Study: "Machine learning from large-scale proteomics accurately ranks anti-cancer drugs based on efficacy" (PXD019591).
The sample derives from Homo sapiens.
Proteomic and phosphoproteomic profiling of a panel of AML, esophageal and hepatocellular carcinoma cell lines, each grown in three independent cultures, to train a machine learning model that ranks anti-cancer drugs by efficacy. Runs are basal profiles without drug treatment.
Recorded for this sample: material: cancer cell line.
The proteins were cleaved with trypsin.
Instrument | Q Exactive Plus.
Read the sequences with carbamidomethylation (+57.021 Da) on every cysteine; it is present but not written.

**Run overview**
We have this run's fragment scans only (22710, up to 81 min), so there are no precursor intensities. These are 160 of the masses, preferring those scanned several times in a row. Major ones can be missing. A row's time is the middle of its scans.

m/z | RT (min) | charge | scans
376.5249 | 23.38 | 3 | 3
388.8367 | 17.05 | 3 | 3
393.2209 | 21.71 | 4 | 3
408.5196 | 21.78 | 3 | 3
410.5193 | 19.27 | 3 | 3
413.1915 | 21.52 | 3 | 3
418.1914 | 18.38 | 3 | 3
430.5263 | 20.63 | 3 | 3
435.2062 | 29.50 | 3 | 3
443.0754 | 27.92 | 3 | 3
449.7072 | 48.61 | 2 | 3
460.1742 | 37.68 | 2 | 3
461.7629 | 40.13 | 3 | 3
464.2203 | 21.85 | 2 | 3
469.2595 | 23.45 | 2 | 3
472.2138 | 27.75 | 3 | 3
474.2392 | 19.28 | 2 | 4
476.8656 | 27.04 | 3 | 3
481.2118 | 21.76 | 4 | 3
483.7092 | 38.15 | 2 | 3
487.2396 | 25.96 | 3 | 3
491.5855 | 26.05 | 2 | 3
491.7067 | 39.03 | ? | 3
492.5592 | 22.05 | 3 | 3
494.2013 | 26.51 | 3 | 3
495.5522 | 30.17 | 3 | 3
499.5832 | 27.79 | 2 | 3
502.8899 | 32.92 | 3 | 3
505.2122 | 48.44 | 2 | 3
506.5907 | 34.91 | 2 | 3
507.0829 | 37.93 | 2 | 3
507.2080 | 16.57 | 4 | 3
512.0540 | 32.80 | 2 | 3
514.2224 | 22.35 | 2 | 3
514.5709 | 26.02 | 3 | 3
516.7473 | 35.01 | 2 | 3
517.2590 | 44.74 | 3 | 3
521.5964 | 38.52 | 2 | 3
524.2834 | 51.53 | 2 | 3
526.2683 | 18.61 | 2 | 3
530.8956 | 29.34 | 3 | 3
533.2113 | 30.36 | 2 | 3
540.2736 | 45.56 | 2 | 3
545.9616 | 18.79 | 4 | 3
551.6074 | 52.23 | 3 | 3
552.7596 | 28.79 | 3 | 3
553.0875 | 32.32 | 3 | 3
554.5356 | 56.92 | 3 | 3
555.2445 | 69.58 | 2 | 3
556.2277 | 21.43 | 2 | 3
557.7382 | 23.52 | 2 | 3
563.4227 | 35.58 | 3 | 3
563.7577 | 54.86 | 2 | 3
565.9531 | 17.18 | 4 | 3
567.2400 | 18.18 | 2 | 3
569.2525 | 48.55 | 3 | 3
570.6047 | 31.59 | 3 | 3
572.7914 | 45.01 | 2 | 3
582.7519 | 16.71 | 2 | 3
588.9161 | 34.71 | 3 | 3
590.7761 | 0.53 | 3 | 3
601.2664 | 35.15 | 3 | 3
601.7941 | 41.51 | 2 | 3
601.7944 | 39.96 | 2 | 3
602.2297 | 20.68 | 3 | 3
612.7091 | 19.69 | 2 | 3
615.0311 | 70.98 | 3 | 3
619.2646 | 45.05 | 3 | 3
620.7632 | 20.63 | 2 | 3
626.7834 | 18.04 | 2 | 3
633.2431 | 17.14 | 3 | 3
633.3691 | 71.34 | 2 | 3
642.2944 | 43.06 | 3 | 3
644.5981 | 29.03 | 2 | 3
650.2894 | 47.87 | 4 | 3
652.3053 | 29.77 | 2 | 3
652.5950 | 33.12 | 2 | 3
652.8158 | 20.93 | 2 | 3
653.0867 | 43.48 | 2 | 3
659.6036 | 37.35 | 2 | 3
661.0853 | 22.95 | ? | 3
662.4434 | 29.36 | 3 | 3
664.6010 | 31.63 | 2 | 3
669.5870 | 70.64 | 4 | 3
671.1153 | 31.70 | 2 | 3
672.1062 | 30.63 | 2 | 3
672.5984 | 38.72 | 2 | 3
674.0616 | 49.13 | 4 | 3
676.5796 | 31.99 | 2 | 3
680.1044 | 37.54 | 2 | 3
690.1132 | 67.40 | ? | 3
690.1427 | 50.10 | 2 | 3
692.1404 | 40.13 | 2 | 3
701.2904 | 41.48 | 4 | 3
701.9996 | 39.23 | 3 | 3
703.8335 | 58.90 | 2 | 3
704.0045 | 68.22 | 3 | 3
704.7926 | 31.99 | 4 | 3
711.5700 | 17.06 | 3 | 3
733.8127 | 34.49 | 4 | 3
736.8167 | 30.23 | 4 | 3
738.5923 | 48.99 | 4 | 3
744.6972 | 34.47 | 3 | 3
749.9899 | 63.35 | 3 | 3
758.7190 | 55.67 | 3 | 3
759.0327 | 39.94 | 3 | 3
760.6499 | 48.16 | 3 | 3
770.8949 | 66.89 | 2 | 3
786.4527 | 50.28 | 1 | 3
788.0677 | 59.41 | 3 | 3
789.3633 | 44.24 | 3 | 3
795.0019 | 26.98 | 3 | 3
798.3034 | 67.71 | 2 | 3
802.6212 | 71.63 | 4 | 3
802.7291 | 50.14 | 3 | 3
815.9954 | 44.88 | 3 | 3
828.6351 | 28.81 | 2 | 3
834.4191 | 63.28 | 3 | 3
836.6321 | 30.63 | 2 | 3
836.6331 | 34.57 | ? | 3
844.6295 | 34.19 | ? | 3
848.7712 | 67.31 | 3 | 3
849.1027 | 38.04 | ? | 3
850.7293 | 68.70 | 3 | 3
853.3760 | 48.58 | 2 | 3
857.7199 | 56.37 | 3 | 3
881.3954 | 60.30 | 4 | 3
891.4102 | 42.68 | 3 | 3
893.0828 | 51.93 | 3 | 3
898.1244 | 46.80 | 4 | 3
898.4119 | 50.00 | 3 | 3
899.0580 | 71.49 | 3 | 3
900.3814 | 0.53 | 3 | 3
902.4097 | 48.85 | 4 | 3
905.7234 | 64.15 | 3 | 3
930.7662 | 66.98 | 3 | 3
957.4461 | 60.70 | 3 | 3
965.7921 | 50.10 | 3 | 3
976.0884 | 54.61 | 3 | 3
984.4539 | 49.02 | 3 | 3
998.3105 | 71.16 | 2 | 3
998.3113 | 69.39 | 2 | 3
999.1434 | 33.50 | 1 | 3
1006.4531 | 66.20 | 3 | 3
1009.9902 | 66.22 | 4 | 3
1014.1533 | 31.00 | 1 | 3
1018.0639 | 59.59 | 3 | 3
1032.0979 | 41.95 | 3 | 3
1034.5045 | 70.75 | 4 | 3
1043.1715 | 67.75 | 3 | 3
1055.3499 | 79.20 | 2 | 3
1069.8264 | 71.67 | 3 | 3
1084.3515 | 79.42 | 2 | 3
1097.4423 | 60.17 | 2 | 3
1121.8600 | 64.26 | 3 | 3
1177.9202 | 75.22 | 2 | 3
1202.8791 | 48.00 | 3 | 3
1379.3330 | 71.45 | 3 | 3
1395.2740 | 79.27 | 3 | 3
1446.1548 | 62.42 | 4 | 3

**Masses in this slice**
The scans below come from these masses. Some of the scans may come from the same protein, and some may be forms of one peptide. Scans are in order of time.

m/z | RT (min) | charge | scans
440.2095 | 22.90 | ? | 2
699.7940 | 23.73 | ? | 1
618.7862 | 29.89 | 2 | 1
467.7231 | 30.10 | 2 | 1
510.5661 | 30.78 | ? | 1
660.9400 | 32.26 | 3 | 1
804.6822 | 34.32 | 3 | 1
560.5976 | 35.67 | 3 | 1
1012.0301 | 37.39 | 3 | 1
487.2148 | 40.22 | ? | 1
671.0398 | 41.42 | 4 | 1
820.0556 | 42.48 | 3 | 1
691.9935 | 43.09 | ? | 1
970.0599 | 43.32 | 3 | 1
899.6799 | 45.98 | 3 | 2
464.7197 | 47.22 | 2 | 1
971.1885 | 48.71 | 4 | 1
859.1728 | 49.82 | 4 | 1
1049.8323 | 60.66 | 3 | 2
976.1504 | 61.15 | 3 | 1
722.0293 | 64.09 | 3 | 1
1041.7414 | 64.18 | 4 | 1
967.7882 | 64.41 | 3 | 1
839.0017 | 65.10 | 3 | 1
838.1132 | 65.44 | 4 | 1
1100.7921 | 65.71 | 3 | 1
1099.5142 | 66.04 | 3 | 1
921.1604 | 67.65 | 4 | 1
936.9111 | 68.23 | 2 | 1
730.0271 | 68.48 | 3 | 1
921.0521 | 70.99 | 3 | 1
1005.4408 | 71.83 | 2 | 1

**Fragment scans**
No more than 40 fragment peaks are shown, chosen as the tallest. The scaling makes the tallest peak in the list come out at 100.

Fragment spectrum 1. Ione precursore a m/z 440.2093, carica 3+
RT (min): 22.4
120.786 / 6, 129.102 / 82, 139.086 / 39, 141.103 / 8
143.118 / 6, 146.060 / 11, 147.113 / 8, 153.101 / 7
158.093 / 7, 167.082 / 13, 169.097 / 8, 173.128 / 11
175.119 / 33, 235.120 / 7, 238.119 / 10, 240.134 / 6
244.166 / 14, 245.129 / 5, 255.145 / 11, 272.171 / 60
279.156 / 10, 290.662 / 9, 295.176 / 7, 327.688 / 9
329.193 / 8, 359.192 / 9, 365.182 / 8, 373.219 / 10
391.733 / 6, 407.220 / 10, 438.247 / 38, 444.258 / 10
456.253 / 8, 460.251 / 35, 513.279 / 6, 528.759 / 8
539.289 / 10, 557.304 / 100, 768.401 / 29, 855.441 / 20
Matches:
1) S(+79.97)PAKSPNPSTPR (0.98)
Identified fragments:
m/z 141.103: PA-CO internal
m/z 158.093: y1-NH3
m/z 167.082: b2-H3PO4
m/z 169.097: PA internal
m/z 175.119: y1
m/z 238.119: b3-H3PO4
m/z 255.145: y2-NH3
m/z 272.171: y2
m/z 279.156: y5²⁺
m/z 373.219: y3
m/z 460.251: y4
m/z 539.289: y5-H2O
m/z 557.304: y5
m/z 768.401: y7

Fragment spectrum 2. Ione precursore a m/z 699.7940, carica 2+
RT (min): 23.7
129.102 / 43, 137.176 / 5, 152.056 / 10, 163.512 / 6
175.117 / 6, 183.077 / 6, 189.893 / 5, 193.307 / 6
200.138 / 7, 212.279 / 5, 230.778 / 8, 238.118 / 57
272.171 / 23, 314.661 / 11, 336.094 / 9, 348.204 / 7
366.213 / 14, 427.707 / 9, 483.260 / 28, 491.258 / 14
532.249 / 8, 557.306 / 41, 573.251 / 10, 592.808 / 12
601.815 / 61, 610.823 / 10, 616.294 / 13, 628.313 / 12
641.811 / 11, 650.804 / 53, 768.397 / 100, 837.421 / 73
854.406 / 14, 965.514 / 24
Against scan 1, this peptide measures about 79.97 Da heavier. The peaks in common include that scan's y1, y2, y5 and y7.
Matches:
1) S(+79.97)PAKS(+79.97)PNPSTPR (0.99)
Identified fragments:
m/z 175.117: y1
m/z 200.138: AK internal
m/z 238.118: b3-H3PO4
m/z 272.171: y2
m/z 336.094: b3
m/z 366.213: b4-H3PO4
m/z 483.260: y9-H3PO4²⁺
m/z 532.249: y9²⁺
m/z 557.306: y5
m/z 616.294: y11²⁺
m/z 650.804: precursor-H3PO4²⁺
m/z 768.397: y7
m/z 837.421: y8-H3PO4
m/z 965.514: y9-H3PO4

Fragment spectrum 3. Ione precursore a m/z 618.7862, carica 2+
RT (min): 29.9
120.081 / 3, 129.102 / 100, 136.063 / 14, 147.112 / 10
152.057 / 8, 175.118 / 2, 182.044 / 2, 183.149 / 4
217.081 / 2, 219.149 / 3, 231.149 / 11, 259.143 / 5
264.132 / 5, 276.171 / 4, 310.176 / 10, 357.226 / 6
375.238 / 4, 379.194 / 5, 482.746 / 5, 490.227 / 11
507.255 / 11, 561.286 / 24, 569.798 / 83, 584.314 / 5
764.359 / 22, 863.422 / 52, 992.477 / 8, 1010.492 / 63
Matches:
1) KFVEQQS(+79.97)YK (0.99)
Identified fragments:
m/z 120.081: immonium F
m/z 129.102: y1-H2O
m/z 147.112: y1
m/z 259.143: b2-NH3
m/z 276.171: b2
m/z 310.176: y2
m/z 357.226: b3-H2O
m/z 375.238: b3
m/z 379.194: y3-H3PO4
m/z 507.255: y4-H3PO4
m/z 569.798: precursor-H3PO4²⁺
m/z 764.359: y6-H3PO4
m/z 863.422: y7-H3PO4
m/z 992.477: b8-H3PO4
m/z 1010.492: y8-H3PO4

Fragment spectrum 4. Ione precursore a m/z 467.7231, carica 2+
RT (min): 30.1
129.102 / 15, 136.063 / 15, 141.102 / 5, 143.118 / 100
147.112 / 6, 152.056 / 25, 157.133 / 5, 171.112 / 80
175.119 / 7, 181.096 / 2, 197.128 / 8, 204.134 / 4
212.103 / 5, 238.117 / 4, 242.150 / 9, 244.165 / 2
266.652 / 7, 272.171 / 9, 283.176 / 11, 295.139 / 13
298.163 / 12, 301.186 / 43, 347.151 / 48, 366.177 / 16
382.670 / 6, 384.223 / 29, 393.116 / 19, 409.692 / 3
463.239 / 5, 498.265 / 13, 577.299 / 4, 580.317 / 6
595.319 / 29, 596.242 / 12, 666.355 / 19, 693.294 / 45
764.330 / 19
Matches:
1) GLAPNT(+79.97)PGK (0.99)
Identified fragments:
m/z 129.102: y1-H2O
m/z 143.118: a2
m/z 147.112: y1
m/z 171.112: b2
m/z 204.134: y2
m/z 212.103: PN internal
m/z 242.150: b3
m/z 283.176: y3-H2O
m/z 298.163: y6-H3PO4²⁺
m/z 301.186: y3
m/z 347.151: y6²⁺
m/z 382.670: y7²⁺
m/z 384.223: y4-H3PO4
m/z 393.116: PNT(+79.97) internal
m/z 498.265: y5-H3PO4
m/z 595.319: y6-H3PO4
m/z 596.242: y5
m/z 666.355: y7-H3PO4
m/z 693.294: y6
m/z 764.330: y7

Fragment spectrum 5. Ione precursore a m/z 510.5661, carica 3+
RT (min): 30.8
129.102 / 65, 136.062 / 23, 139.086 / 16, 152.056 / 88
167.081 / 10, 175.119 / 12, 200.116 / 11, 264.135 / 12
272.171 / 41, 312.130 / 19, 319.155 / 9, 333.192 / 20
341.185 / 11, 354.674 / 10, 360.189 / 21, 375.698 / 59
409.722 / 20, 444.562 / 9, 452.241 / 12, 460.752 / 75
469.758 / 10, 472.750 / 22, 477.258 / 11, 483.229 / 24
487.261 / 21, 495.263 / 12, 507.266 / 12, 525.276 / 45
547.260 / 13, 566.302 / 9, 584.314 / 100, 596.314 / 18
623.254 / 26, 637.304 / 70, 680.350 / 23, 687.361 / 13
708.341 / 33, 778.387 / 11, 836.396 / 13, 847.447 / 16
Matches:
1) KETAHPNEEGMMR (0.45)
2) something unlisted (0.55)
Identified fragments:
m/z 175.119: y1
m/z 312.130: y5²⁺
m/z 341.185: b3-H2O
m/z 547.260: b10²⁺
m/z 623.254: y5
m/z 778.387: b7

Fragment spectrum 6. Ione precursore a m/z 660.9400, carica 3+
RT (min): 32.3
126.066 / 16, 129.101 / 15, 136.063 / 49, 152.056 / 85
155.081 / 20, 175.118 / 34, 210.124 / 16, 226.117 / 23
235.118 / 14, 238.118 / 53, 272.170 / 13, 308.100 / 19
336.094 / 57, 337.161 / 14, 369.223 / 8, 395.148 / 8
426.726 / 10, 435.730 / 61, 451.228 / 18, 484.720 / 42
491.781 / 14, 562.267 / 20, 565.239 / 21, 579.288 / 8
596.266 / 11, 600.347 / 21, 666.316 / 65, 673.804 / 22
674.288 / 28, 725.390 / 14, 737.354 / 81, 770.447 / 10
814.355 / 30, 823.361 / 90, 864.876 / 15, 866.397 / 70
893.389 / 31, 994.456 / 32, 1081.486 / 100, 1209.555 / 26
Matches:
1) PGT(+79.97)PSDHQSQEASQFER (0.98)
Identified fragments:
m/z 155.081: b2
m/z 175.118: y1
m/z 226.117: y3²⁺
m/z 238.118: b3-H3PO4
m/z 308.100: a3
m/z 336.094: b3
m/z 451.228: y3
m/z 579.288: y4
m/z 596.266: y10-H2O²⁺
m/z 666.316: y5
m/z 673.804: y11²⁺
m/z 674.288: b7-H3PO4
m/z 737.354: y6
m/z 814.355: y14-H2O²⁺
m/z 823.361: y14²⁺
m/z 864.876: y15-H3PO4²⁺
m/z 866.397: y7
m/z 893.389: y16-H3PO4²⁺
m/z 994.456: y8
m/z 1081.486: y9
m/z 1209.555: y10

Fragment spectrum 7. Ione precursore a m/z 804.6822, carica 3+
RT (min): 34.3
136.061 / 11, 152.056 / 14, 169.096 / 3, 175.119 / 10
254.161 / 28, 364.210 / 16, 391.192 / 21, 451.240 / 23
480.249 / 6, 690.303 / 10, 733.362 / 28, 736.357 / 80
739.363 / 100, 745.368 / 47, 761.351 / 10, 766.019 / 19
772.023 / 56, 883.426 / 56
Matches:
1) RPQS(+79.97)PGAS(+79.97)PSQAERLPSDSER (0.90)
Identified fragments:
m/z 175.119: y1
m/z 254.161: b2
m/z 364.210: b3-H2O
m/z 391.192: y3
m/z 451.240: b4-H3PO4
m/z 480.249: y8²⁺
m/z 690.303: y6
m/z 736.357: y13²⁺
m/z 772.023: precursor-H3PO4³⁺
m/z 883.426: y17-H3PO4²⁺

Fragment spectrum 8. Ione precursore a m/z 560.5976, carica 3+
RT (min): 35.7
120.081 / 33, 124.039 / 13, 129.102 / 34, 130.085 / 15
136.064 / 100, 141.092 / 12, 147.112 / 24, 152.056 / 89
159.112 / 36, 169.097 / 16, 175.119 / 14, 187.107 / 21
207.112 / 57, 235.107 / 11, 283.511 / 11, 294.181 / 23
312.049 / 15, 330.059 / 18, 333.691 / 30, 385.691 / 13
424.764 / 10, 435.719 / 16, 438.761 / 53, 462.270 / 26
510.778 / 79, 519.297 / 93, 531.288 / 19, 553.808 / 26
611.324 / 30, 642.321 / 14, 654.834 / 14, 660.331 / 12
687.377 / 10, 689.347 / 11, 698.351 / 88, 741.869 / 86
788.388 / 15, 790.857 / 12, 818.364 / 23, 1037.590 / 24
Matches:
1) VSSSDS(+79.97)PPRPQPAFK (0.99)
Identified fragments:
m/z 120.081: immonium F
m/z 129.102: y1-H2O
m/z 130.085: y1-NH3
m/z 147.112: y1
m/z 159.112: a2
m/z 169.097: b2-H2O
m/z 187.107: b2
m/z 294.181: y2
m/z 462.270: y4
m/z 510.778: y9-NH3²⁺
m/z 519.297: y9²⁺
m/z 553.808: y10-H3PO4²⁺
m/z 611.324: y11-H3PO4²⁺
m/z 654.834: y12-H3PO4²⁺
m/z 687.377: y6
m/z 698.351: y13-H3PO4²⁺
m/z 741.869: y14-H3PO4²⁺
m/z 790.857: y14²⁺
m/z 1037.590: y9

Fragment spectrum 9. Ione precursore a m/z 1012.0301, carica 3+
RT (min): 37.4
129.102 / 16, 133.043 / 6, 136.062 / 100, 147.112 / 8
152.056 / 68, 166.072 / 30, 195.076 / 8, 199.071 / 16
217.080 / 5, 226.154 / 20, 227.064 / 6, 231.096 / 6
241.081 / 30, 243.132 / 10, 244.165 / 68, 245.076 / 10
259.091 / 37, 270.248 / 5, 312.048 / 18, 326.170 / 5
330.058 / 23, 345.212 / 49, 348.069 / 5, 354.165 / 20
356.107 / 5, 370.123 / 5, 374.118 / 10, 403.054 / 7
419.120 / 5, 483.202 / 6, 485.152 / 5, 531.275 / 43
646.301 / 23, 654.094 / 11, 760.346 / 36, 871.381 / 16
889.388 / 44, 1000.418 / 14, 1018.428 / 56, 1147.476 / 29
Matches:
1) EELEQQT(+79.97)DGDCEEDEEEENDGETPK (0.90)
Identified fragments:
m/z 129.102: y1-H2O
m/z 133.043: immonium C(cam)
m/z 147.112: y1
m/z 217.080: ED-CO internal
m/z 226.154: y2-H2O
m/z 227.064: ED-H2O internal
m/z 231.096: a2
m/z 241.081: b2-H2O
m/z 243.132: EL internal
m/z 244.165: y2
m/z 245.076: ED internal
m/z 259.091: b2
m/z 345.212: y3
m/z 354.165: b3-H2O
m/z 356.107: EED-H2O internal
m/z 374.118: EED internal
m/z 419.120: CEE internal
m/z 483.202: b4-H2O
m/z 531.275: y5
m/z 646.301: y6
m/z 760.346: y7
m/z 871.381: y8-H2O
m/z 889.388: y8
m/z 1000.418: y9-H2O
m/z 1018.428: y9
m/z 1147.476: y10

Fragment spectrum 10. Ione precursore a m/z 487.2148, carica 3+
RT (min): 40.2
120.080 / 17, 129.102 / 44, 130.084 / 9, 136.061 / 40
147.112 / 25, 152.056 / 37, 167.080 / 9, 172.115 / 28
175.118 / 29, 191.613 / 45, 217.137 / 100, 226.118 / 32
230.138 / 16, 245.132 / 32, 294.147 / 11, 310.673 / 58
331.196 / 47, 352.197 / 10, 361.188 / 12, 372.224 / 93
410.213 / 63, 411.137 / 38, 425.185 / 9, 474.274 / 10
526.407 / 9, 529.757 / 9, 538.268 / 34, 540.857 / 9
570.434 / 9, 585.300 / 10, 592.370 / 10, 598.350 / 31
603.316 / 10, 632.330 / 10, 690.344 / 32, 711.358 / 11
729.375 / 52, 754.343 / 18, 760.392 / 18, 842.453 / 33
Matches:
1) SRS(+79.97)PPTSELMM(+15.99)K (0.70)
2) S(+79.97)RSPPTSELMM(+15.99)K (0.25)
Same sequence; the site is what is uncertain.
Identified fragments, taking the likeliest candidate:
m/z 129.102: y1-H2O
m/z 130.084: y1-NH3
m/z 147.112: y1
m/z 294.147: y2
m/z 361.188: y3-CH4SO
m/z 410.213: b4-H3PO4
m/z 411.137: b3
m/z 425.185: y3
m/z 474.274: y4-CH4SO
m/z 538.268: y4
m/z 603.316: y5-CH4SO
m/z 690.344: y6-CH4SO
m/z 754.343: y6

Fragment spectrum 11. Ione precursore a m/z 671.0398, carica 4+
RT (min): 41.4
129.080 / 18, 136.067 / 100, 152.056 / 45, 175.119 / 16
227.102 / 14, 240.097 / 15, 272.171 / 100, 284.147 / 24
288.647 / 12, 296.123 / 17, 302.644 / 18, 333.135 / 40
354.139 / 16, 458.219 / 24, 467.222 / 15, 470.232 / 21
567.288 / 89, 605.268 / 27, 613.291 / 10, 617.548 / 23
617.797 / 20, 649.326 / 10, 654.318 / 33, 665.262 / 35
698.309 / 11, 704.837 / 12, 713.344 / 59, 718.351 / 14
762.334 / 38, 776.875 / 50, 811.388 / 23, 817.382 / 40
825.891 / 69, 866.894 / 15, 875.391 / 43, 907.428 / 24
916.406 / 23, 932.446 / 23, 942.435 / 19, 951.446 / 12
Matches:
1) QQDLHLES(+79.97)PQRQPEYSPES(+79.97)PR (0.90)
Identified fragments:
m/z 175.119: y1
m/z 227.102: PE internal
m/z 240.097: b2-NH3
m/z 272.171: y2
m/z 284.147: y5-H3PO4²⁺
m/z 302.644: b5-H2O²⁺
m/z 333.135: y5²⁺
m/z 354.139: b3-H2O
m/z 467.222: b4-H2O
m/z 470.232: y4-H3PO4
m/z 567.288: y5-H3PO4
m/z 605.268: b5-NH3
m/z 654.318: y6-H3PO4
m/z 665.262: y5
m/z 698.309: b11-NH3²⁺
m/z 718.351: b6-NH3
m/z 762.334: b12-NH3²⁺
m/z 776.875: y13-H3PO4²⁺
m/z 817.382: y7-H3PO4
m/z 875.391: b14-NH3²⁺

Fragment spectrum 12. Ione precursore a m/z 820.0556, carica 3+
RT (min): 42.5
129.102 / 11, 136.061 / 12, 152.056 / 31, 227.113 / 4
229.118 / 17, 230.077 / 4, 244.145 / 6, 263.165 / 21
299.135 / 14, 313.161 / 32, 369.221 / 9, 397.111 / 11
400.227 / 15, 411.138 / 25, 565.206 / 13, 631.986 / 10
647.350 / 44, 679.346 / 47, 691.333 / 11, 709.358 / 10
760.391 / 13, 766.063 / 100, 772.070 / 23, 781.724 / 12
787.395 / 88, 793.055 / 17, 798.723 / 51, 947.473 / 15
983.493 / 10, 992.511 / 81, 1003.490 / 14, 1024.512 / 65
Matches:
1) SRS(+79.97)PGPPQVDGTPTM(+15.99)SLERPPR (0.90)
Identified fragments:
m/z 227.113: b2-NH3
m/z 263.165: y4²⁺
m/z 313.161: b3-H3PO4
m/z 369.221: y3
m/z 411.138: b3
m/z 565.206: b5
m/z 647.350: y12-CH4SO²⁺
m/z 679.346: y12²⁺
m/z 787.395: precursor-H3PO4³⁺
m/z 798.723: precursor-CH4SO³⁺
m/z 947.473: y17²⁺
m/z 983.493: y8-H2O
m/z 992.511: y19-CH4SO²⁺
m/z 1003.490: b10-H3PO4
m/z 1024.512: y19²⁺

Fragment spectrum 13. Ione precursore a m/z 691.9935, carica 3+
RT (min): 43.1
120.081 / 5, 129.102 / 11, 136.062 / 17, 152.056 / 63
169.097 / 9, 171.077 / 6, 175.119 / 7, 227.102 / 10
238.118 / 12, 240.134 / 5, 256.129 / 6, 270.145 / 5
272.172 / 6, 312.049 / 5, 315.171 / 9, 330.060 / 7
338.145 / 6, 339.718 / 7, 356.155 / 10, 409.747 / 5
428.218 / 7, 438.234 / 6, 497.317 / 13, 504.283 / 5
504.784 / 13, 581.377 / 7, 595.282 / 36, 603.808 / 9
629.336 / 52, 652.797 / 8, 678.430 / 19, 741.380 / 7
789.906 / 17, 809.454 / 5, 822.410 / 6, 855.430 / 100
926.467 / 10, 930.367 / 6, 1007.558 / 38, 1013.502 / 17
Matches:
1) AQSS(+79.97)PAAPASLSAPEPASQAR (0.70)
2) AQS(+79.97)SPAAPASLSAPEPASQAR (0.15)
Same sequence; the site is what is uncertain.
Identified fragments, taking the likeliest candidate:
m/z 169.097: PA internal
m/z 175.119: y1
m/z 227.102: PE internal
m/z 238.118: PAS-H2O internal
m/z 240.134: PAA internal
m/z 256.129: PAS internal
m/z 315.171: y6²⁺
m/z 356.155: b4-H3PO4
m/z 428.218: y8²⁺
m/z 595.282: b7-H3PO4
m/z 629.336: y6
m/z 855.430: y8
m/z 926.467: y9
m/z 930.367: b10-H2O
m/z 1013.502: y10

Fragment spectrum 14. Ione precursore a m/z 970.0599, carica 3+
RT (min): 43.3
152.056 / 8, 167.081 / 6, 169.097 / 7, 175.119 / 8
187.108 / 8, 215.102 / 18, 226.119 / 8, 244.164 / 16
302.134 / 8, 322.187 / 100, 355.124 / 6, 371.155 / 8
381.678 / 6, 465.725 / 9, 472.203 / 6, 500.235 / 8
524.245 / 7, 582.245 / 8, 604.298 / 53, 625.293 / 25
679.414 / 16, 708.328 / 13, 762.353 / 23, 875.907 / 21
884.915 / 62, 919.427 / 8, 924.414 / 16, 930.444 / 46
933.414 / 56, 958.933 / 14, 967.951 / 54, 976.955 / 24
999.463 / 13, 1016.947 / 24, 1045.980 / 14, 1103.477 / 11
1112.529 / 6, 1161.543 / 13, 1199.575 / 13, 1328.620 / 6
Matches:
1) VDSSTNSS(+79.97)PSPQQSESLS(+79.97)PAHTSDFR (0.50)
2) VDSSTNSSPS(+79.97)PQQSESLS(+79.97)PAHTSDFR (0.25)
3) VDSSTNS(+79.97)SPSPQQSESLS(+79.97)PAHTSDFR (0.15)
Same sequence; the site is what is uncertain.
Identified fragments, taking the likeliest candidate:
m/z 169.097: PA internal
m/z 175.119: y1
m/z 187.108: a2
m/z 215.102: b2
m/z 226.119: PQ internal
m/z 302.134: b3
m/z 322.187: y2
m/z 371.155: b4-H2O
m/z 381.678: y6²⁺
m/z 465.725: y8²⁺
m/z 472.203: b5-H2O
m/z 500.235: y9-H3PO4²⁺
m/z 524.245: y4
m/z 625.293: y5
m/z 708.328: y13-H3PO4²⁺
m/z 762.353: y6
m/z 884.915: y16-H3PO4²⁺
m/z 930.444: y8
m/z 976.955: y18-H3PO4²⁺
m/z 999.463: y9-H3PO4
m/z 1016.947: y18-H2O²⁺
m/z 1199.575: y11-H3PO4
m/z 1328.620: y12-H3PO4

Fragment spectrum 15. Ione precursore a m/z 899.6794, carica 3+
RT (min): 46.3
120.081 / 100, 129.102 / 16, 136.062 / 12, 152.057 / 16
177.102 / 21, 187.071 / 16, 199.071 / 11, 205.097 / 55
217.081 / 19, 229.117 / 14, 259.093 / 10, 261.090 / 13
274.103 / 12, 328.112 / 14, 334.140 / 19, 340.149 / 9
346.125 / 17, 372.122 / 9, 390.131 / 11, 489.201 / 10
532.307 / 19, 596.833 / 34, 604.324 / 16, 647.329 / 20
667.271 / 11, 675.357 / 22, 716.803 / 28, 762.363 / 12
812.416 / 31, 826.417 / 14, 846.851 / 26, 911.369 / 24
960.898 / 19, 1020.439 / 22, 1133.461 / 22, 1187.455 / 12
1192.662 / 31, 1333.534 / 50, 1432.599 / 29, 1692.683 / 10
Matches:
1) FGESEEVEMEVES(+79.97)DEEDDKQEK (0.99)
Identified fragments:
m/z 120.081: immonium F
m/z 129.102: y1-H2O
m/z 177.102: a2
m/z 187.071: GE internal
m/z 199.071: ES-H2O internal
m/z 205.097: b2
m/z 217.081: ES internal
m/z 229.117: EV internal
m/z 259.093: EE internal
m/z 261.090: EM internal
m/z 274.103: GES internal
m/z 328.112: ESE-H2O internal
m/z 334.140: b3
m/z 346.125: ESE internal
m/z 372.122: EME-H2O internal
m/z 390.131: EME internal
m/z 489.201: EVEM internal
m/z 532.307: y4
m/z 647.329: y5
m/z 667.271: y11-H3PO4²⁺
m/z 716.803: y12-H3PO4²⁺
m/z 762.363: y6
m/z 846.851: y14-H3PO4²⁺
m/z 911.369: y15-H3PO4²⁺
m/z 960.898: y16-H3PO4²⁺
m/z 1020.439: y8
m/z 1133.461: y19-H3PO4²⁺
m/z 1333.534: y11-H3PO4
m/z 1432.599: y12-H3PO4
m/z 1692.683: y14-H3PO4

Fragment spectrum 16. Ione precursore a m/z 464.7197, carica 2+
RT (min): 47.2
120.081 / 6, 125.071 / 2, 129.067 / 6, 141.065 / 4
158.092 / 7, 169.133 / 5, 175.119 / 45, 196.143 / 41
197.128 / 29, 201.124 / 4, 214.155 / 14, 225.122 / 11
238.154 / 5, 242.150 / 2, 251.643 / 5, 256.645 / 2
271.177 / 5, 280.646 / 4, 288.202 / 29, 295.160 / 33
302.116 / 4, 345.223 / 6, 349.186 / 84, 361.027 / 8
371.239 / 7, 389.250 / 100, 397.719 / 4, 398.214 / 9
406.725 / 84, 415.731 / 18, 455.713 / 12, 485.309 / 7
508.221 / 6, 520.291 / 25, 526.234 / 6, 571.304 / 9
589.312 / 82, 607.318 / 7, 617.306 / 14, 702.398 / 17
Matches:
1) QLS(+79.97)MTLR (0.99)
Identified fragments:
m/z 158.092: y1-NH3
m/z 175.119: y1
m/z 214.155: a2
m/z 225.122: b2-NH3
m/z 242.150: b2
m/z 251.643: y4-H2O²⁺
m/z 271.177: y2-NH3
m/z 288.202: y2
m/z 295.160: y5-H3PO4²⁺
m/z 371.239: y3-H2O
m/z 389.250: y3
m/z 415.731: precursor-H3PO4²⁺
m/z 455.713: precursor-H2O²⁺
m/z 520.291: y4
m/z 589.312: y5-H3PO4
m/z 702.398: y6-H3PO4

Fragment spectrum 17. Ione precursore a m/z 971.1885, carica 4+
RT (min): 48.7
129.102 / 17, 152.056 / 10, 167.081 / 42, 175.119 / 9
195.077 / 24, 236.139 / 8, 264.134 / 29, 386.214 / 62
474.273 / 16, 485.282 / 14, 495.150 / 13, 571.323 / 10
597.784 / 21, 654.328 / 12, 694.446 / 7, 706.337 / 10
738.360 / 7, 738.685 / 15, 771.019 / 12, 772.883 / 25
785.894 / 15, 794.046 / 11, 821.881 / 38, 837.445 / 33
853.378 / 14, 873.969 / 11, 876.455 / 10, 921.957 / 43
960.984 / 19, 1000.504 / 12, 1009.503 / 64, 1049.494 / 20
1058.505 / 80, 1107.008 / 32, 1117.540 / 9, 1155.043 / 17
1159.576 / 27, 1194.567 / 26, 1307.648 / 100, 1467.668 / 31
Matches:
1) VKEVHDELEDLPS(+79.97)PPPPLS(+79.97)PPPTTS(+79.97)PHKQTEDK (0.40)
2) VKEVHDELEDLPS(+79.97)PPPPLS(+79.97)PPPTTSPHKQT(+79.97)EDK (0.10)
3) VKEVHDELEDLPS(+79.97)PPPPLS(+79.97)PPPTT(+79.97)SPHKQTEDK (0.05)
4) something unlisted (0.45)
Same sequence; the site is what is uncertain.
Identified fragments, taking the likeliest candidate:
m/z 129.102: y1-H2O
m/z 597.784: b10²⁺
m/z 654.328: b11²⁺
m/z 771.019: y20³⁺
m/z 772.883: y14-H3PO4²⁺
m/z 785.894: b14-H3PO4²⁺
m/z 821.881: y14²⁺
m/z 1058.505: y19-H3PO4²⁺
m/z 1194.567: b10
m/z 1307.648: b11

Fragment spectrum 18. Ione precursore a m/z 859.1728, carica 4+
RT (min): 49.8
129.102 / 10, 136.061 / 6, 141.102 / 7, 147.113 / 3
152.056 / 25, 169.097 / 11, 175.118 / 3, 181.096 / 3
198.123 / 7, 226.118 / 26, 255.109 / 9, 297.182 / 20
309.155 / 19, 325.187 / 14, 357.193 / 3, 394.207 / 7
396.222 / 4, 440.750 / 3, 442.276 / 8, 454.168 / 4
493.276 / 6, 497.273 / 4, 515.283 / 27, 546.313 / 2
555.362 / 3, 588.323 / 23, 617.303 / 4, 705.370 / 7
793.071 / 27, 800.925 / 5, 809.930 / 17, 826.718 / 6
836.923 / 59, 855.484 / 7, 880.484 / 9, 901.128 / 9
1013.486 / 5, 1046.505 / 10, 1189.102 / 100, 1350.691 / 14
Matches:
1) AST(+79.97)PQPAPAGVPALASQHPPEEEVHYHLPVAR (0.60)
2) AS(+79.97)TPQPAPAGVPALASQHPPEEEVHYHLPVAR (0.30)
Same sequence; the site is what is uncertain.
Identified fragments, taking the likeliest candidate:
m/z 141.102: PA-CO internal
m/z 169.097: PA internal
m/z 175.118: y1
m/z 198.123: PQ-CO internal
m/z 226.118: PQ internal
m/z 325.187: PAGV internal
m/z 394.207: PQPA internal
m/z 442.276: y4
m/z 493.276: PAPAGV internal
m/z 546.313: y9²⁺
m/z 555.362: y5
m/z 793.071: y21³⁺
m/z 836.923: y14²⁺
m/z 855.484: y7
m/z 901.128: y25³⁺
m/z 1189.102: y21²⁺

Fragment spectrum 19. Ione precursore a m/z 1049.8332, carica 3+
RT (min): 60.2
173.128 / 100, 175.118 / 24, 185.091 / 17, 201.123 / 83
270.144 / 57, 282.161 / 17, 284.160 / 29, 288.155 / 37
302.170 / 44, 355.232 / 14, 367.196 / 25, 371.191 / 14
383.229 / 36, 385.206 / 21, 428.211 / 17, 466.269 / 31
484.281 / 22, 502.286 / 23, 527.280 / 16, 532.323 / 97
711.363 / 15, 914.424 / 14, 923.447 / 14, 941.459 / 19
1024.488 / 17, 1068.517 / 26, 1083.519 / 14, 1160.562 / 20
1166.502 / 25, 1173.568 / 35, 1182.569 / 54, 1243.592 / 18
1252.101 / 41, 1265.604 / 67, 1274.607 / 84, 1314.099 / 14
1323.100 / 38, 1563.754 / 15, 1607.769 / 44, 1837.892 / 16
Matches:
1) TVSLTPSPTTQVETPDLVDHDNTS(+79.97)PLFR (0.80)
2) TVSLTPSPTTQVETPDLVDHDNT(+79.97)SPLFR (0.05)
Same sequence; the site is what is uncertain.
Identified fragments, taking the likeliest candidate:
m/z 173.128: a2
m/z 175.118: y1
m/z 185.091: PS internal
m/z 201.123: b2
m/z 270.144: b3-H2O
m/z 284.160: SLT-H2O internal
m/z 288.155: b3
m/z 302.170: SLT internal
m/z 383.229: b4-H2O
m/z 428.211: PTTQ internal
m/z 484.281: b5-H2O
m/z 502.286: b5
m/z 527.280: PTTQV internal
m/z 532.323: y4
m/z 1068.517: y9-H3PO4
m/z 1083.519: y19-H3PO4²⁺
m/z 1166.502: y9
m/z 1182.569: y21-H3PO4²⁺
m/z 1274.607: y23-H3PO4²⁺
m/z 1607.769: y14-H3PO4

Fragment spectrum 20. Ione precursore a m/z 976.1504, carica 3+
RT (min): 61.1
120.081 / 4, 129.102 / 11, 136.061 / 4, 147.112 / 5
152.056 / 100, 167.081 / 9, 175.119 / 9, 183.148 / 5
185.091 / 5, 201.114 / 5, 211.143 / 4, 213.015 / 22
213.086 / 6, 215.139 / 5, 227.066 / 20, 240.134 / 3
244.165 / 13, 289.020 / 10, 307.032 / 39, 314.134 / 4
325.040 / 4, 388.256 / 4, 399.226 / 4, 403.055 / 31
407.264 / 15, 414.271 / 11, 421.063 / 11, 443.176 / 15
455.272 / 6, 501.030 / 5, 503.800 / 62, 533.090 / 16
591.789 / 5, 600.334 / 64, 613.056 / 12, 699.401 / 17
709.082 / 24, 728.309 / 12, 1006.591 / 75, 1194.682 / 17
Matches:
1) SPEEPSTPGTVVSS(+79.97)PSISTPPIVPDIQK (0.50)
2) SPEEPSTPGTVVS(+79.97)SPSISTPPIVPDIQK (0.20)
3) SPEEPSTPGTVVSSPS(+79.97)ISTPPIVPDIQK (0.15)
4) something unlisted (0.15)
Same sequence; the site is what is uncertain.
Identified fragments, taking the likeliest candidate:
m/z 129.102: y1-H2O
m/z 147.112: y1
m/z 167.081: b2-H2O
m/z 183.148: PI-CO internal
m/z 185.091: b2
m/z 211.143: PI internal
m/z 213.086: PD internal
m/z 314.134: b3
m/z 388.256: y3
m/z 399.226: ISTP internal
m/z 407.264: PPIV internal
m/z 443.176: b4
m/z 455.272: y8²⁺
m/z 503.800: y9²⁺
m/z 600.334: y5
m/z 699.401: y6
m/z 728.309: b7
m/z 1006.591: y9
m/z 1194.682: y11

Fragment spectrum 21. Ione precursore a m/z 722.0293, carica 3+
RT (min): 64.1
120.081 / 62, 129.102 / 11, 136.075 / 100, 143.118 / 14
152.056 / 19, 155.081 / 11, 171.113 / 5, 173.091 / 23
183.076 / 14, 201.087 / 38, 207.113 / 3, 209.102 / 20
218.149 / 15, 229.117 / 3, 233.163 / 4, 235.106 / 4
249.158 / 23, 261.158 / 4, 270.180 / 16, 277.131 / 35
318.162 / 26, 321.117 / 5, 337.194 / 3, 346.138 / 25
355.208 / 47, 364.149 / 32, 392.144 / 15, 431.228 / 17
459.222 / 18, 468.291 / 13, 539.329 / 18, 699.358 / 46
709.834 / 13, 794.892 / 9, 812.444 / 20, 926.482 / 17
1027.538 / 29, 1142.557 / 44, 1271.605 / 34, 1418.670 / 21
Matches:
1) EAYLVGLFEDTNLCAIHAK (0.99)
Identified fragments:
m/z 120.081: immonium F
m/z 129.102: y1-H2O
m/z 136.075: immonium Y
m/z 143.118: GL-CO internal
m/z 171.113: GL internal
m/z 173.091: a2
m/z 183.076: b2-H2O
m/z 201.087: b2
m/z 207.113: AY-CO internal
m/z 209.102: HA internal
m/z 218.149: y2
m/z 233.163: LF-CO internal
m/z 235.106: AY internal
m/z 261.158: LF internal
m/z 270.180: LVG internal
m/z 346.138: b3-H2O
m/z 355.208: y3
m/z 364.149: b3
m/z 392.144: FED internal
m/z 459.222: b4-H2O
m/z 468.291: y4
m/z 539.329: y5
m/z 699.358: y6
m/z 709.834: y12²⁺
m/z 794.892: y14²⁺
m/z 812.444: y7
m/z 926.482: y8
m/z 1027.538: y9
m/z 1142.557: y10
m/z 1271.605: y11
m/z 1418.670: y12

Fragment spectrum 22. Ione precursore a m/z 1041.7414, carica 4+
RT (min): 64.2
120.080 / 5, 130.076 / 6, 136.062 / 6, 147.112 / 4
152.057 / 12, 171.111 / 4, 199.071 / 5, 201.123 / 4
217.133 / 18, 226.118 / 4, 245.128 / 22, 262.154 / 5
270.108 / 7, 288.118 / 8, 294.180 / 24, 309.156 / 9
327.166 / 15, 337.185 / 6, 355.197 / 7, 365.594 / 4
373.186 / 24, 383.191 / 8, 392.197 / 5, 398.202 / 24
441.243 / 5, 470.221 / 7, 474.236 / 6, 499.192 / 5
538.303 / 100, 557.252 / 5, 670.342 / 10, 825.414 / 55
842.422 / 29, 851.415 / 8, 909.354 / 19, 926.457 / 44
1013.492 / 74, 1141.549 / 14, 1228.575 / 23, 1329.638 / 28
Matches:
1) EASLSSLTAPTQAPMSNS(+79.97)PSKPSLPFQTSQSTGTEPFFK (0.40)
2) EASLSSLTAPTQAPMS(+79.97)NSPSKPSLPFQTSQSTGTEPFFK (0.10)
3) EASLSSLTAPTQAPMSNSPS(+79.97)KPSLPFQTSQSTGTEPFFK (0.10)
4) EASLSSLTAPTQAPMSNSPSKPS(+79.97)LPFQTSQSTGTEPFFK (0.05)
5) something unlisted (0.35)
Same sequence; the site is what is uncertain.
Identified fragments, taking the likeliest candidate:
m/z 120.080: immonium F
m/z 147.112: y1
m/z 201.123: SL internal
m/z 217.133: PF-CO internal
m/z 245.128: PF internal
m/z 270.108: b3-H2O
m/z 288.118: b3
m/z 294.180: y2
m/z 309.156: PTQ-H2O internal
m/z 327.166: PTQ internal
m/z 373.186: PFQ internal
m/z 383.191: b4-H2O
m/z 392.197: PFF internal
m/z 398.202: APTQ internal
m/z 441.243: y3
m/z 470.221: b5-H2O
m/z 474.236: PFQT internal
m/z 538.303: y4
m/z 557.252: b6-H2O
m/z 670.342: b7-H2O
m/z 825.414: y7
m/z 842.422: b9-H2O
m/z 851.415: y15²⁺
m/z 926.457: y8
m/z 1013.492: y9
m/z 1141.549: y10
m/z 1228.575: y11
m/z 1329.638: y12

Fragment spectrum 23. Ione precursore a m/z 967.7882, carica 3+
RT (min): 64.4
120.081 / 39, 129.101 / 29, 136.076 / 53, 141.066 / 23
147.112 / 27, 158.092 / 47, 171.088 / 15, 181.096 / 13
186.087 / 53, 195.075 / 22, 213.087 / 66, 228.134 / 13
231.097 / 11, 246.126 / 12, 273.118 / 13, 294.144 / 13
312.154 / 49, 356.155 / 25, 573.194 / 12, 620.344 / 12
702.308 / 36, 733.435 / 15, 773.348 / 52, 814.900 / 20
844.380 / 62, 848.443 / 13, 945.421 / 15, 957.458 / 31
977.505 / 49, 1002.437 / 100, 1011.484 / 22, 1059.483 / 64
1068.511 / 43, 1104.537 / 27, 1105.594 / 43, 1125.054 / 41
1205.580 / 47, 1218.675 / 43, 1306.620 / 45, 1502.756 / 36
Matches:
1) NASTSTSVINVTGS(+79.97)PVTTFLAASTHDDK (0.85)
2) something unlisted (0.15)
Identified fragments:
m/z 120.081: immonium F
m/z 129.101: y1-H2O
m/z 147.112: y1
m/z 158.092: a2
m/z 186.087: b2
m/z 228.134: IN internal
m/z 273.118: b3
m/z 356.155: b4-H2O
m/z 702.308: y6
m/z 773.348: y7
m/z 814.900: y16-H3PO4²⁺
m/z 844.380: y8
m/z 957.458: y9
m/z 1068.511: y20-H2O²⁺
m/z 1104.537: y10
m/z 1205.580: y11
m/z 1306.620: y12
m/z 1502.756: y14

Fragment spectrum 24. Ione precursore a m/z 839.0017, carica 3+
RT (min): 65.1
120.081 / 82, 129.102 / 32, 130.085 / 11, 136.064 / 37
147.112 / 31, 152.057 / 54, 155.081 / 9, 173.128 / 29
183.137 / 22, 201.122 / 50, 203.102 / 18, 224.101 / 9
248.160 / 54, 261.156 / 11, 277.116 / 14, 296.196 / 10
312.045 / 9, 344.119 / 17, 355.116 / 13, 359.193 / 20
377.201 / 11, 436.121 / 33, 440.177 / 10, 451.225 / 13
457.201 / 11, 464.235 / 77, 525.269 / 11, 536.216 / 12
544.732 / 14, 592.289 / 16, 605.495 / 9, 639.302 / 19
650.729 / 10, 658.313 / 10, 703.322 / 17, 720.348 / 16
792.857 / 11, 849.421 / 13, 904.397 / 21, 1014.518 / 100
Matches:
1) LSLNNDIFEANS(+79.97)DS(+79.97)DQQSETK (0.85)
2) something unlisted (0.15)
Identified fragments:
m/z 120.081: immonium F
m/z 129.102: y1-H2O
m/z 130.085: y1-NH3
m/z 147.112: y1
m/z 173.128: a2
m/z 201.122: b2
m/z 248.160: y2
m/z 261.156: IF internal
m/z 277.116: FE internal
m/z 296.196: b3-H2O
m/z 344.119: NND internal
m/z 359.193: y3-H2O
m/z 377.201: y3
m/z 457.201: LNND internal
m/z 464.235: y4
m/z 525.269: b5-NH3
m/z 592.289: y5
m/z 639.302: b6-H2O
m/z 650.729: y11-H3PO4²⁺
m/z 703.322: y6-NH3
m/z 720.348: y6
m/z 904.397: y8-H3PO4

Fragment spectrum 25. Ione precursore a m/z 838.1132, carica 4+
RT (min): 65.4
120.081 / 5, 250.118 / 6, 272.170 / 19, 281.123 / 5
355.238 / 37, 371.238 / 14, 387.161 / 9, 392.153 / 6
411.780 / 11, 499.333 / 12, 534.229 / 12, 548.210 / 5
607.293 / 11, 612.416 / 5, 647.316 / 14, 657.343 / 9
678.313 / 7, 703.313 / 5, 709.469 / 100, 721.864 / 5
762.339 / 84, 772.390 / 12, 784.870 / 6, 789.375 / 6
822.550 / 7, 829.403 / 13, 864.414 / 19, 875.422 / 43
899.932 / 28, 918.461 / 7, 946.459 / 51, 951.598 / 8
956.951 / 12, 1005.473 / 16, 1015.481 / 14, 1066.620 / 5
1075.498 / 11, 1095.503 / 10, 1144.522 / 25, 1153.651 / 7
Matches:
1) RDDFLDLAES(+79.97)PNAS(+79.97)DTECSDEIPLKVPR (0.95)
Identified fragments:
m/z 120.081: immonium F
m/z 272.170: y2
m/z 355.238: y6²⁺
m/z 371.238: y3
m/z 387.161: b3
m/z 411.780: y7²⁺
m/z 499.333: y4
m/z 534.229: b4
m/z 612.416: y5
m/z 647.316: b5
m/z 657.343: y11²⁺
m/z 678.313: b12-H3PO4²⁺
m/z 703.313: y18³⁺
m/z 709.469: y6
m/z 721.864: y12²⁺
m/z 762.339: b6
m/z 772.390: y13²⁺
m/z 822.550: y7
m/z 864.414: y15-H3PO4²⁺
m/z 875.422: b7
m/z 899.932: y16-H3PO4²⁺
m/z 918.461: a8
m/z 946.459: b8
m/z 951.598: y8
m/z 956.951: y17-H3PO4²⁺
m/z 1005.473: y18-H3PO4²⁺
m/z 1066.620: y9
m/z 1075.498: b9
m/z 1144.522: b10-H3PO4
m/z 1153.651: y10

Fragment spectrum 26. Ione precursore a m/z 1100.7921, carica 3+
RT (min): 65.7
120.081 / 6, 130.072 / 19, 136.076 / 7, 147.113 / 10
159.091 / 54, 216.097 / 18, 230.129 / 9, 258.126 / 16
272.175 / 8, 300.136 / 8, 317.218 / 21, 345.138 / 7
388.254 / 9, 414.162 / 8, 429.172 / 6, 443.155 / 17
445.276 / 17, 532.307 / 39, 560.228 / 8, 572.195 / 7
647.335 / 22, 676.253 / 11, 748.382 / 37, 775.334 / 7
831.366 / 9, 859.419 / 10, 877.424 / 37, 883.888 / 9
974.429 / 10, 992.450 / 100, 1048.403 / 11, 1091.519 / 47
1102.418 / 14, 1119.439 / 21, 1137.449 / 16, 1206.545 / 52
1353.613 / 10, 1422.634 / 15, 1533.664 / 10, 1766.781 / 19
Matches:
1) WAYNNSDGGTAWISQES(+79.97)FDVDETDSGAGLK (0.75)
2) WAYNNSDGGTAWIS(+79.97)QESFDVDETDSGAGLK (0.25)
Same sequence; the site is what is uncertain.
Identified fragments, taking the likeliest candidate:
m/z 120.081: immonium F
m/z 136.076: immonium Y
m/z 147.113: y1
m/z 159.091: immonium W
m/z 216.097: SQ internal
m/z 230.129: a2
m/z 258.126: b2
m/z 317.218: y3
m/z 345.138: SQE internal
m/z 388.254: y4
m/z 445.276: y5
m/z 532.307: y6
m/z 647.335: y7
m/z 748.382: y8
m/z 859.419: y9-H2O
m/z 877.424: y9
m/z 883.888: y17-H3PO4²⁺
m/z 992.450: y10
m/z 1048.403: b10-H2O
m/z 1091.519: y11
m/z 1119.439: b11-H2O
m/z 1137.449: b11
m/z 1206.545: y12
m/z 1353.613: y13
m/z 1422.634: y14-H3PO4
m/z 1766.781: y17-H3PO4

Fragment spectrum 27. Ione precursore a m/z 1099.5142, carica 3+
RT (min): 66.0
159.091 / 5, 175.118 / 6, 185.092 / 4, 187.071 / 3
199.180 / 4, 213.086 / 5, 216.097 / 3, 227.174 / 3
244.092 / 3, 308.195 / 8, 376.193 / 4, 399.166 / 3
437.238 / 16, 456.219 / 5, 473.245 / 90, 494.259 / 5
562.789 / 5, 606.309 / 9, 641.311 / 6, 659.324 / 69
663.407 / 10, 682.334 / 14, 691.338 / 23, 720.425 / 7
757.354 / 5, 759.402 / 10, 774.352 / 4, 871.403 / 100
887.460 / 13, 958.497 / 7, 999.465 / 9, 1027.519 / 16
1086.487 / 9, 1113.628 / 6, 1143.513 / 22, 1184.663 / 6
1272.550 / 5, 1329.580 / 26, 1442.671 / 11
Matches:
1) ILPPLEGPPAQAS(+79.97)PSSTMLGEGSQPDWPGGSR (0.60)
2) ILPPLEGPPAQASPS(+79.97)STMLGEGSQPDWPGGSR (0.15)
3) ILPPLEGPPAQASPSS(+79.97)TMLGEGSQPDWPGGSR (0.15)
4) ILPPLEGPPAQASPSST(+79.97)MLGEGSQPDWPGGSR (0.10)
Same sequence; the site is what is uncertain.
Identified fragments, taking the likeliest candidate:
m/z 159.091: immonium W
m/z 175.118: y1
m/z 185.092: PS internal
m/z 187.071: EG internal
m/z 199.180: a2
m/z 213.086: PD internal
m/z 216.097: SQ internal
m/z 227.174: b2
m/z 244.092: GEG internal
m/z 308.195: LPP internal
m/z 376.193: y4
m/z 399.166: PDW internal
m/z 437.238: PPLE internal
m/z 456.219: y5-NH3
m/z 473.245: y5
m/z 494.259: PPLEG internal
m/z 641.311: y6-H2O
m/z 659.324: y6
m/z 663.407: b6
m/z 720.425: b7
m/z 774.352: y7
m/z 871.403: y8
m/z 999.465: y9
m/z 1086.487: y10
m/z 1113.628: b11
m/z 1143.513: y11
m/z 1184.663: b12
m/z 1272.550: y12
m/z 1329.580: y13
m/z 1442.671: y14

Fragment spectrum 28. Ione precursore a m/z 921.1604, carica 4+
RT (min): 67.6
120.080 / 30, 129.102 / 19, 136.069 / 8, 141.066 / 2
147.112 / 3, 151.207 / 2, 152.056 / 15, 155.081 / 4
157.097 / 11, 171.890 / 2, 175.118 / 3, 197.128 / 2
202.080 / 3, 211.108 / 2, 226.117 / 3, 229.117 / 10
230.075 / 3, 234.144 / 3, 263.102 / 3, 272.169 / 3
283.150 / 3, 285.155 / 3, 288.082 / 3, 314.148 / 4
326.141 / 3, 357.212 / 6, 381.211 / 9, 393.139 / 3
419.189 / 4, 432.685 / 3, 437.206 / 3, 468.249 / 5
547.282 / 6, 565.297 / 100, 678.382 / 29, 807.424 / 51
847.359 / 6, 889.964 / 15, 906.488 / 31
Matches:
1) VEKDYNDLFDGDDMSNAGDFLNDNAVEIPSFSK (0.90)
Identified fragments:
m/z 120.080: immonium F
m/z 129.102: y1-H2O
m/z 147.112: y1
m/z 202.080: SN internal
m/z 211.108: b2-H2O
m/z 226.117: y4-NH3²⁺
m/z 229.117: b2
m/z 230.075: ND internal
m/z 234.144: y2
m/z 263.102: FD internal
m/z 283.150: y5²⁺
m/z 285.155: NAV internal
m/z 288.082: DGD internal
m/z 357.212: b3
m/z 381.211: y3
m/z 393.139: DYN internal
m/z 419.189: PSFS internal
m/z 432.685: b7²⁺
m/z 468.249: y4
m/z 547.282: y5-H2O
m/z 565.297: y5
m/z 678.382: y6
m/z 807.424: y7
m/z 847.359: b7-NH3
m/z 906.488: y8

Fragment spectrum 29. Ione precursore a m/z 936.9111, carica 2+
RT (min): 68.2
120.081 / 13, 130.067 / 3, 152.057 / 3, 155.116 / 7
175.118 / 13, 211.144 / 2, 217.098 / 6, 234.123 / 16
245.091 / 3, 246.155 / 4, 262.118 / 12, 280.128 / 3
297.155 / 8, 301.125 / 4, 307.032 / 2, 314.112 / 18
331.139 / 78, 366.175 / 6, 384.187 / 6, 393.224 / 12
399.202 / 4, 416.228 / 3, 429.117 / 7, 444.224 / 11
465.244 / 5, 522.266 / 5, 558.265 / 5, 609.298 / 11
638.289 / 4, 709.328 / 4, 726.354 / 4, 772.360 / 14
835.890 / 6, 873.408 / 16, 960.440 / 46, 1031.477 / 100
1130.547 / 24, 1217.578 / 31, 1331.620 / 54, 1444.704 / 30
Matches:
1) NFS(+79.97)INSVASTYSEFAR (0.99)
Identified fragments:
m/z 120.081: immonium F
m/z 175.118: y1
m/z 234.123: a2
m/z 245.091: b2-NH3
m/z 246.155: y2
m/z 262.118: b2
m/z 331.139: b3-H3PO4
m/z 393.224: y3
m/z 429.117: b3
m/z 444.224: b4-H3PO4
m/z 522.266: y4
m/z 558.265: b5-H3PO4
m/z 609.298: y5
m/z 772.360: y6
m/z 873.408: y7
m/z 960.440: y8
m/z 1031.477: y9
m/z 1130.547: y10
m/z 1217.578: y11
m/z 1331.620: y12
m/z 1444.704: y13

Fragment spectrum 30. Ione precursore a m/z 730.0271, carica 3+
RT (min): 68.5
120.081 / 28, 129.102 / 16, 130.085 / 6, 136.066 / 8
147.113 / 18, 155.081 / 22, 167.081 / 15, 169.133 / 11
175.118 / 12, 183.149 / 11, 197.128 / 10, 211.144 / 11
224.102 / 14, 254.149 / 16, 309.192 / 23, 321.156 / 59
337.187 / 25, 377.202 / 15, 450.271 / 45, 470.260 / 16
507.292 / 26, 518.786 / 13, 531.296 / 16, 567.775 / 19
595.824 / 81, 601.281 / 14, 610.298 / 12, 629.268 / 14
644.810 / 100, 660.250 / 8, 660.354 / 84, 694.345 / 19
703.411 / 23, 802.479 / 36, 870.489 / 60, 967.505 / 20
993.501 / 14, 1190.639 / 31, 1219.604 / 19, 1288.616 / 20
Matches:
1) GS(+79.97)PLLGPVVPGPS(+79.97)PIPSVTEK (0.99)
Identified fragments:
m/z 129.102: y1-H2O
m/z 130.085: y1-NH3
m/z 147.113: y1
m/z 155.081: GP internal
m/z 169.133: PV-CO internal
m/z 183.149: PL-CO internal
m/z 197.128: PV internal
m/z 211.144: PL internal
m/z 224.102: b3-H3PO4
m/z 254.149: GPV internal
m/z 337.187: b4-H3PO4
m/z 377.202: y3
m/z 450.271: b5-H3PO4
m/z 470.260: y9-H3PO4²⁺
m/z 507.292: b6-H3PO4
m/z 518.786: y10-H3PO4²⁺
m/z 567.775: y10²⁺
m/z 595.824: y12-H3PO4²⁺
m/z 629.268: PGPS(+79.97)PI internal
m/z 644.810: y12²⁺
m/z 660.354: y6
m/z 694.345: y13²⁺
m/z 703.411: b8-H3PO4
m/z 802.479: b9-H3PO4
m/z 870.489: y8
m/z 1190.639: y12-H3PO4
m/z 1288.616: y12

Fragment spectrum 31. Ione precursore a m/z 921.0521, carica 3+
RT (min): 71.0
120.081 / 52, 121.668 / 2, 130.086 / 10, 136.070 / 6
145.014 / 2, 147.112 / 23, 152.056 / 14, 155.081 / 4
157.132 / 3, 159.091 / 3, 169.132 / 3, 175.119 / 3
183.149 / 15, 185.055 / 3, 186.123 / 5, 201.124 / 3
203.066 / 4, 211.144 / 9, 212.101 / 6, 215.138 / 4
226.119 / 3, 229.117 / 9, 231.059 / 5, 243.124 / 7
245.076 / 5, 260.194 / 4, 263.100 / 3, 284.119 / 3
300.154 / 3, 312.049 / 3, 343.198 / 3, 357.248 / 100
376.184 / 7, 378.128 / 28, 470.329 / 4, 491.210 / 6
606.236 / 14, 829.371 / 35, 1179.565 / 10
Matches:
1) DDFLDLAESPNASDTECS(+79.97)DEIPLK (0.50)
2) DDFLDLAESPNAS(+79.97)DTECSDEIPLK (0.15)
3) DDFLDLAESPNASDT(+79.97)ECSDEIPLK (0.15)
4) DDFLDLAES(+79.97)PNASDTECSDEIPLK (0.10)
Same sequence; the site is what is uncertain.
Identified fragments, taking the likeliest candidate:
m/z 120.081: immonium F
m/z 130.086: y1-NH3
m/z 147.112: y1
m/z 183.149: IP-CO internal
m/z 201.124: LD-CO internal
m/z 203.066: a2
m/z 211.144: IP internal
m/z 212.101: PN internal
m/z 229.117: LD internal
m/z 231.059: b2
m/z 245.076: DE internal
m/z 260.194: y2
m/z 263.100: DF internal
m/z 300.154: DLA internal
m/z 357.248: y3
m/z 376.184: DFL internal
m/z 378.128: b3
m/z 470.329: y4
m/z 491.210: b4
m/z 606.236: b5
m/z 829.371: y15-H3PO4²⁺

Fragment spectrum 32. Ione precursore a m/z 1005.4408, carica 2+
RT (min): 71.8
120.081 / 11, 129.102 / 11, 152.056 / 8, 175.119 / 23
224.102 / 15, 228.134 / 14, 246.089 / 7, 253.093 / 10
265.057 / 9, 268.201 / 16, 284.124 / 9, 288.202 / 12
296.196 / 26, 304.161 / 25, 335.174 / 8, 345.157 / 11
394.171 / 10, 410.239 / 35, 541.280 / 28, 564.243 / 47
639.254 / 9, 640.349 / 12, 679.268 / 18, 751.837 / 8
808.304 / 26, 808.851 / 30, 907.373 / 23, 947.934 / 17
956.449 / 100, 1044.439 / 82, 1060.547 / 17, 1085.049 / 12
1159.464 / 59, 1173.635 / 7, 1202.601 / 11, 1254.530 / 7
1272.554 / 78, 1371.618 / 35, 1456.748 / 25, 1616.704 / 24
Matches:
1) S(+79.97)LINMVLDHVEDMEER (0.99)
Identified fragments:
m/z 175.119: y1
m/z 228.134: IN internal
m/z 246.089: NM internal
m/z 253.093: a2
m/z 296.196: b3-H3PO4
m/z 304.161: y2
m/z 345.157: NMV internal
m/z 394.171: b3
m/z 410.239: b4-H3PO4
m/z 541.280: b5-H3PO4
m/z 564.243: y4
m/z 639.254: b5
m/z 640.349: b6-H3PO4
m/z 679.268: y5
m/z 751.837: y12²⁺
m/z 808.304: y6
m/z 808.851: y13²⁺
m/z 907.373: y7
m/z 956.449: precursor-H3PO4²⁺
m/z 1044.439: y8
m/z 1159.464: y9
m/z 1254.530: y10-H2O
m/z 1272.554: y10
m/z 1371.618: y11
m/z 1616.704: y13

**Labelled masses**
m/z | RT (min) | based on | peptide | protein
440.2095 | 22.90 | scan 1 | S(+79.97)PAKSPNPSTPR | RSL1D1
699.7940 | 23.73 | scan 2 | S(+79.97)PAKS(+79.97)PNPSTPR | RSL1D1
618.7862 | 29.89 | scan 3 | KFVEQQS(+79.97)YK | SCAF11
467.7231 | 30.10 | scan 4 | GLAPNT(+79.97)PGK | PRC1
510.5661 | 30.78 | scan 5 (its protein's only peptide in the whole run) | KETAHPNEEGMMR (only a guess) | KIF26B, if the peptide is right (rests on one peptide)
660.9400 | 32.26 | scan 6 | PGT(+79.97)PSDHQSQEASQFER | GIGYF2
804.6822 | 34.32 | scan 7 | RPQS(+79.97)PGAS(+79.97)PSQAERLPSDSER | SPEN
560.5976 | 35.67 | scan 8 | VSSSDS(+79.97)PPRPQPAFK | RTN4
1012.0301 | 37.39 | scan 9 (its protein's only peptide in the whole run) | EELEQQT(+79.97)DGDCEEDEEEENDGETPK | SEC62 (rests on one peptide)
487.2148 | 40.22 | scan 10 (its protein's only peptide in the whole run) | SRS(+79.97)PPTSELMM(+15.99)K (site uncertain) | CPAP (rests on one peptide)
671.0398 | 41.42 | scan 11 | QQDLHLES(+79.97)PQRQPEYSPES(+79.97)PR | CCDC86
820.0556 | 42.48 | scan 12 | SRS(+79.97)PGPPQVDGTPTM(+15.99)SLERPPR | PIK3AP1
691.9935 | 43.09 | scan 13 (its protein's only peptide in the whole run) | AQSS(+79.97)PAAPASLSAPEPASQAR (site uncertain) | HDAC7 (rests on one peptide)
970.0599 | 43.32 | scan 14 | VDSSTNSS(+79.97)PSPQQSESLS(+79.97)PAHTSDFR (site uncertain) | BCL7B
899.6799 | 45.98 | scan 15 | FGESEEVEMEVES(+79.97)DEEDDKQEK | SF3A1
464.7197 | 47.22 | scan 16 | QLS(+79.97)MTLR | CDK16
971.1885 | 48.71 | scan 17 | VKEVHDELEDLPS(+79.97)PPPPLS(+79.97)PPPTTS(+79.97)PHKQTEDK (only a guess) | GPHN, if the peptide is right
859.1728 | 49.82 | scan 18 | AST(+79.97)PQPAPAGVPALASQHPPEEEVHYHLPVAR (site uncertain) | SPEN
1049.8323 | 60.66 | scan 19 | TVSLTPSPTTQVETPDLVDHDNTS(+79.97)PLFR (site uncertain) | PTPN12
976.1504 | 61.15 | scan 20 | SPEEPSTPGTVVSS(+79.97)PSISTPPIVPDIQK (only a guess) | PCF11, if the peptide is right
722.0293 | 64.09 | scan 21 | EAYLVGLFEDTNLCAIHAK | H3C1 (or a close relative)
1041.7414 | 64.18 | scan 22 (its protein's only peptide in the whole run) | EASLSSLTAPTQAPMSNS(+79.97)PSKPSLPFQTSQSTGTEPFFK (only a guess) | POLH, if the peptide is right (rests on one peptide)
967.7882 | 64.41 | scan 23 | NASTSTSVINVTGS(+79.97)PVTTFLAASTHDDK | MSL2
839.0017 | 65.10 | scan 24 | LSLNNDIFEANS(+79.97)DS(+79.97)DQQSETK | MPHOSPH8
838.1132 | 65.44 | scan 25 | RDDFLDLAES(+79.97)PNAS(+79.97)DTECSDEIPLKVPR | GRAMD4
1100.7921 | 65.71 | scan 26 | WAYNNSDGGTAWISQES(+79.97)FDVDETDSGAGLK (site uncertain) | DFFA
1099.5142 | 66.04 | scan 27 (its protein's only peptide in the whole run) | ILPPLEGPPAQAS(+79.97)PSSTMLGEGSQPDWPGGSR (site uncertain) | JADE2 (rests on one peptide)
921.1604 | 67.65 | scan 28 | VEKDYNDLFDGDDMSNAGDFLNDNAVEIPSFSK | WDHD1
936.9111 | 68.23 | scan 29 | NFS(+79.97)INSVASTYSEFAR | a variant or close relative of PRC1
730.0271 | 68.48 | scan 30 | GS(+79.97)PLLGPVVPGPS(+79.97)PIPSVTEK | CENPF
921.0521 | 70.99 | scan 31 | DDFLDLAESPNASDTECS(+79.97)DEIPLK (site uncertain) | GRAMD4
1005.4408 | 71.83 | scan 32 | S(+79.97)LINMVLDHVEDMEER | ERCC6L

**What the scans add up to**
- Scans 4 and 29: 2 peptides of Protein regulator of cytokinesis 1 (PRC1, O43663) or of its close relatives.
- Scans 7 and 18: 2 peptides of Msx2-interacting protein (SPEN, Q96T58). These scans cover residues 733-753 and 3137-3168 of its 3664 residues.
- Scans 25 and 31: 2 peptides of GRAM domain-containing protein 4 (GRAMD4, Q6IC98). These scans cover residues 15-42 of its 578 residues.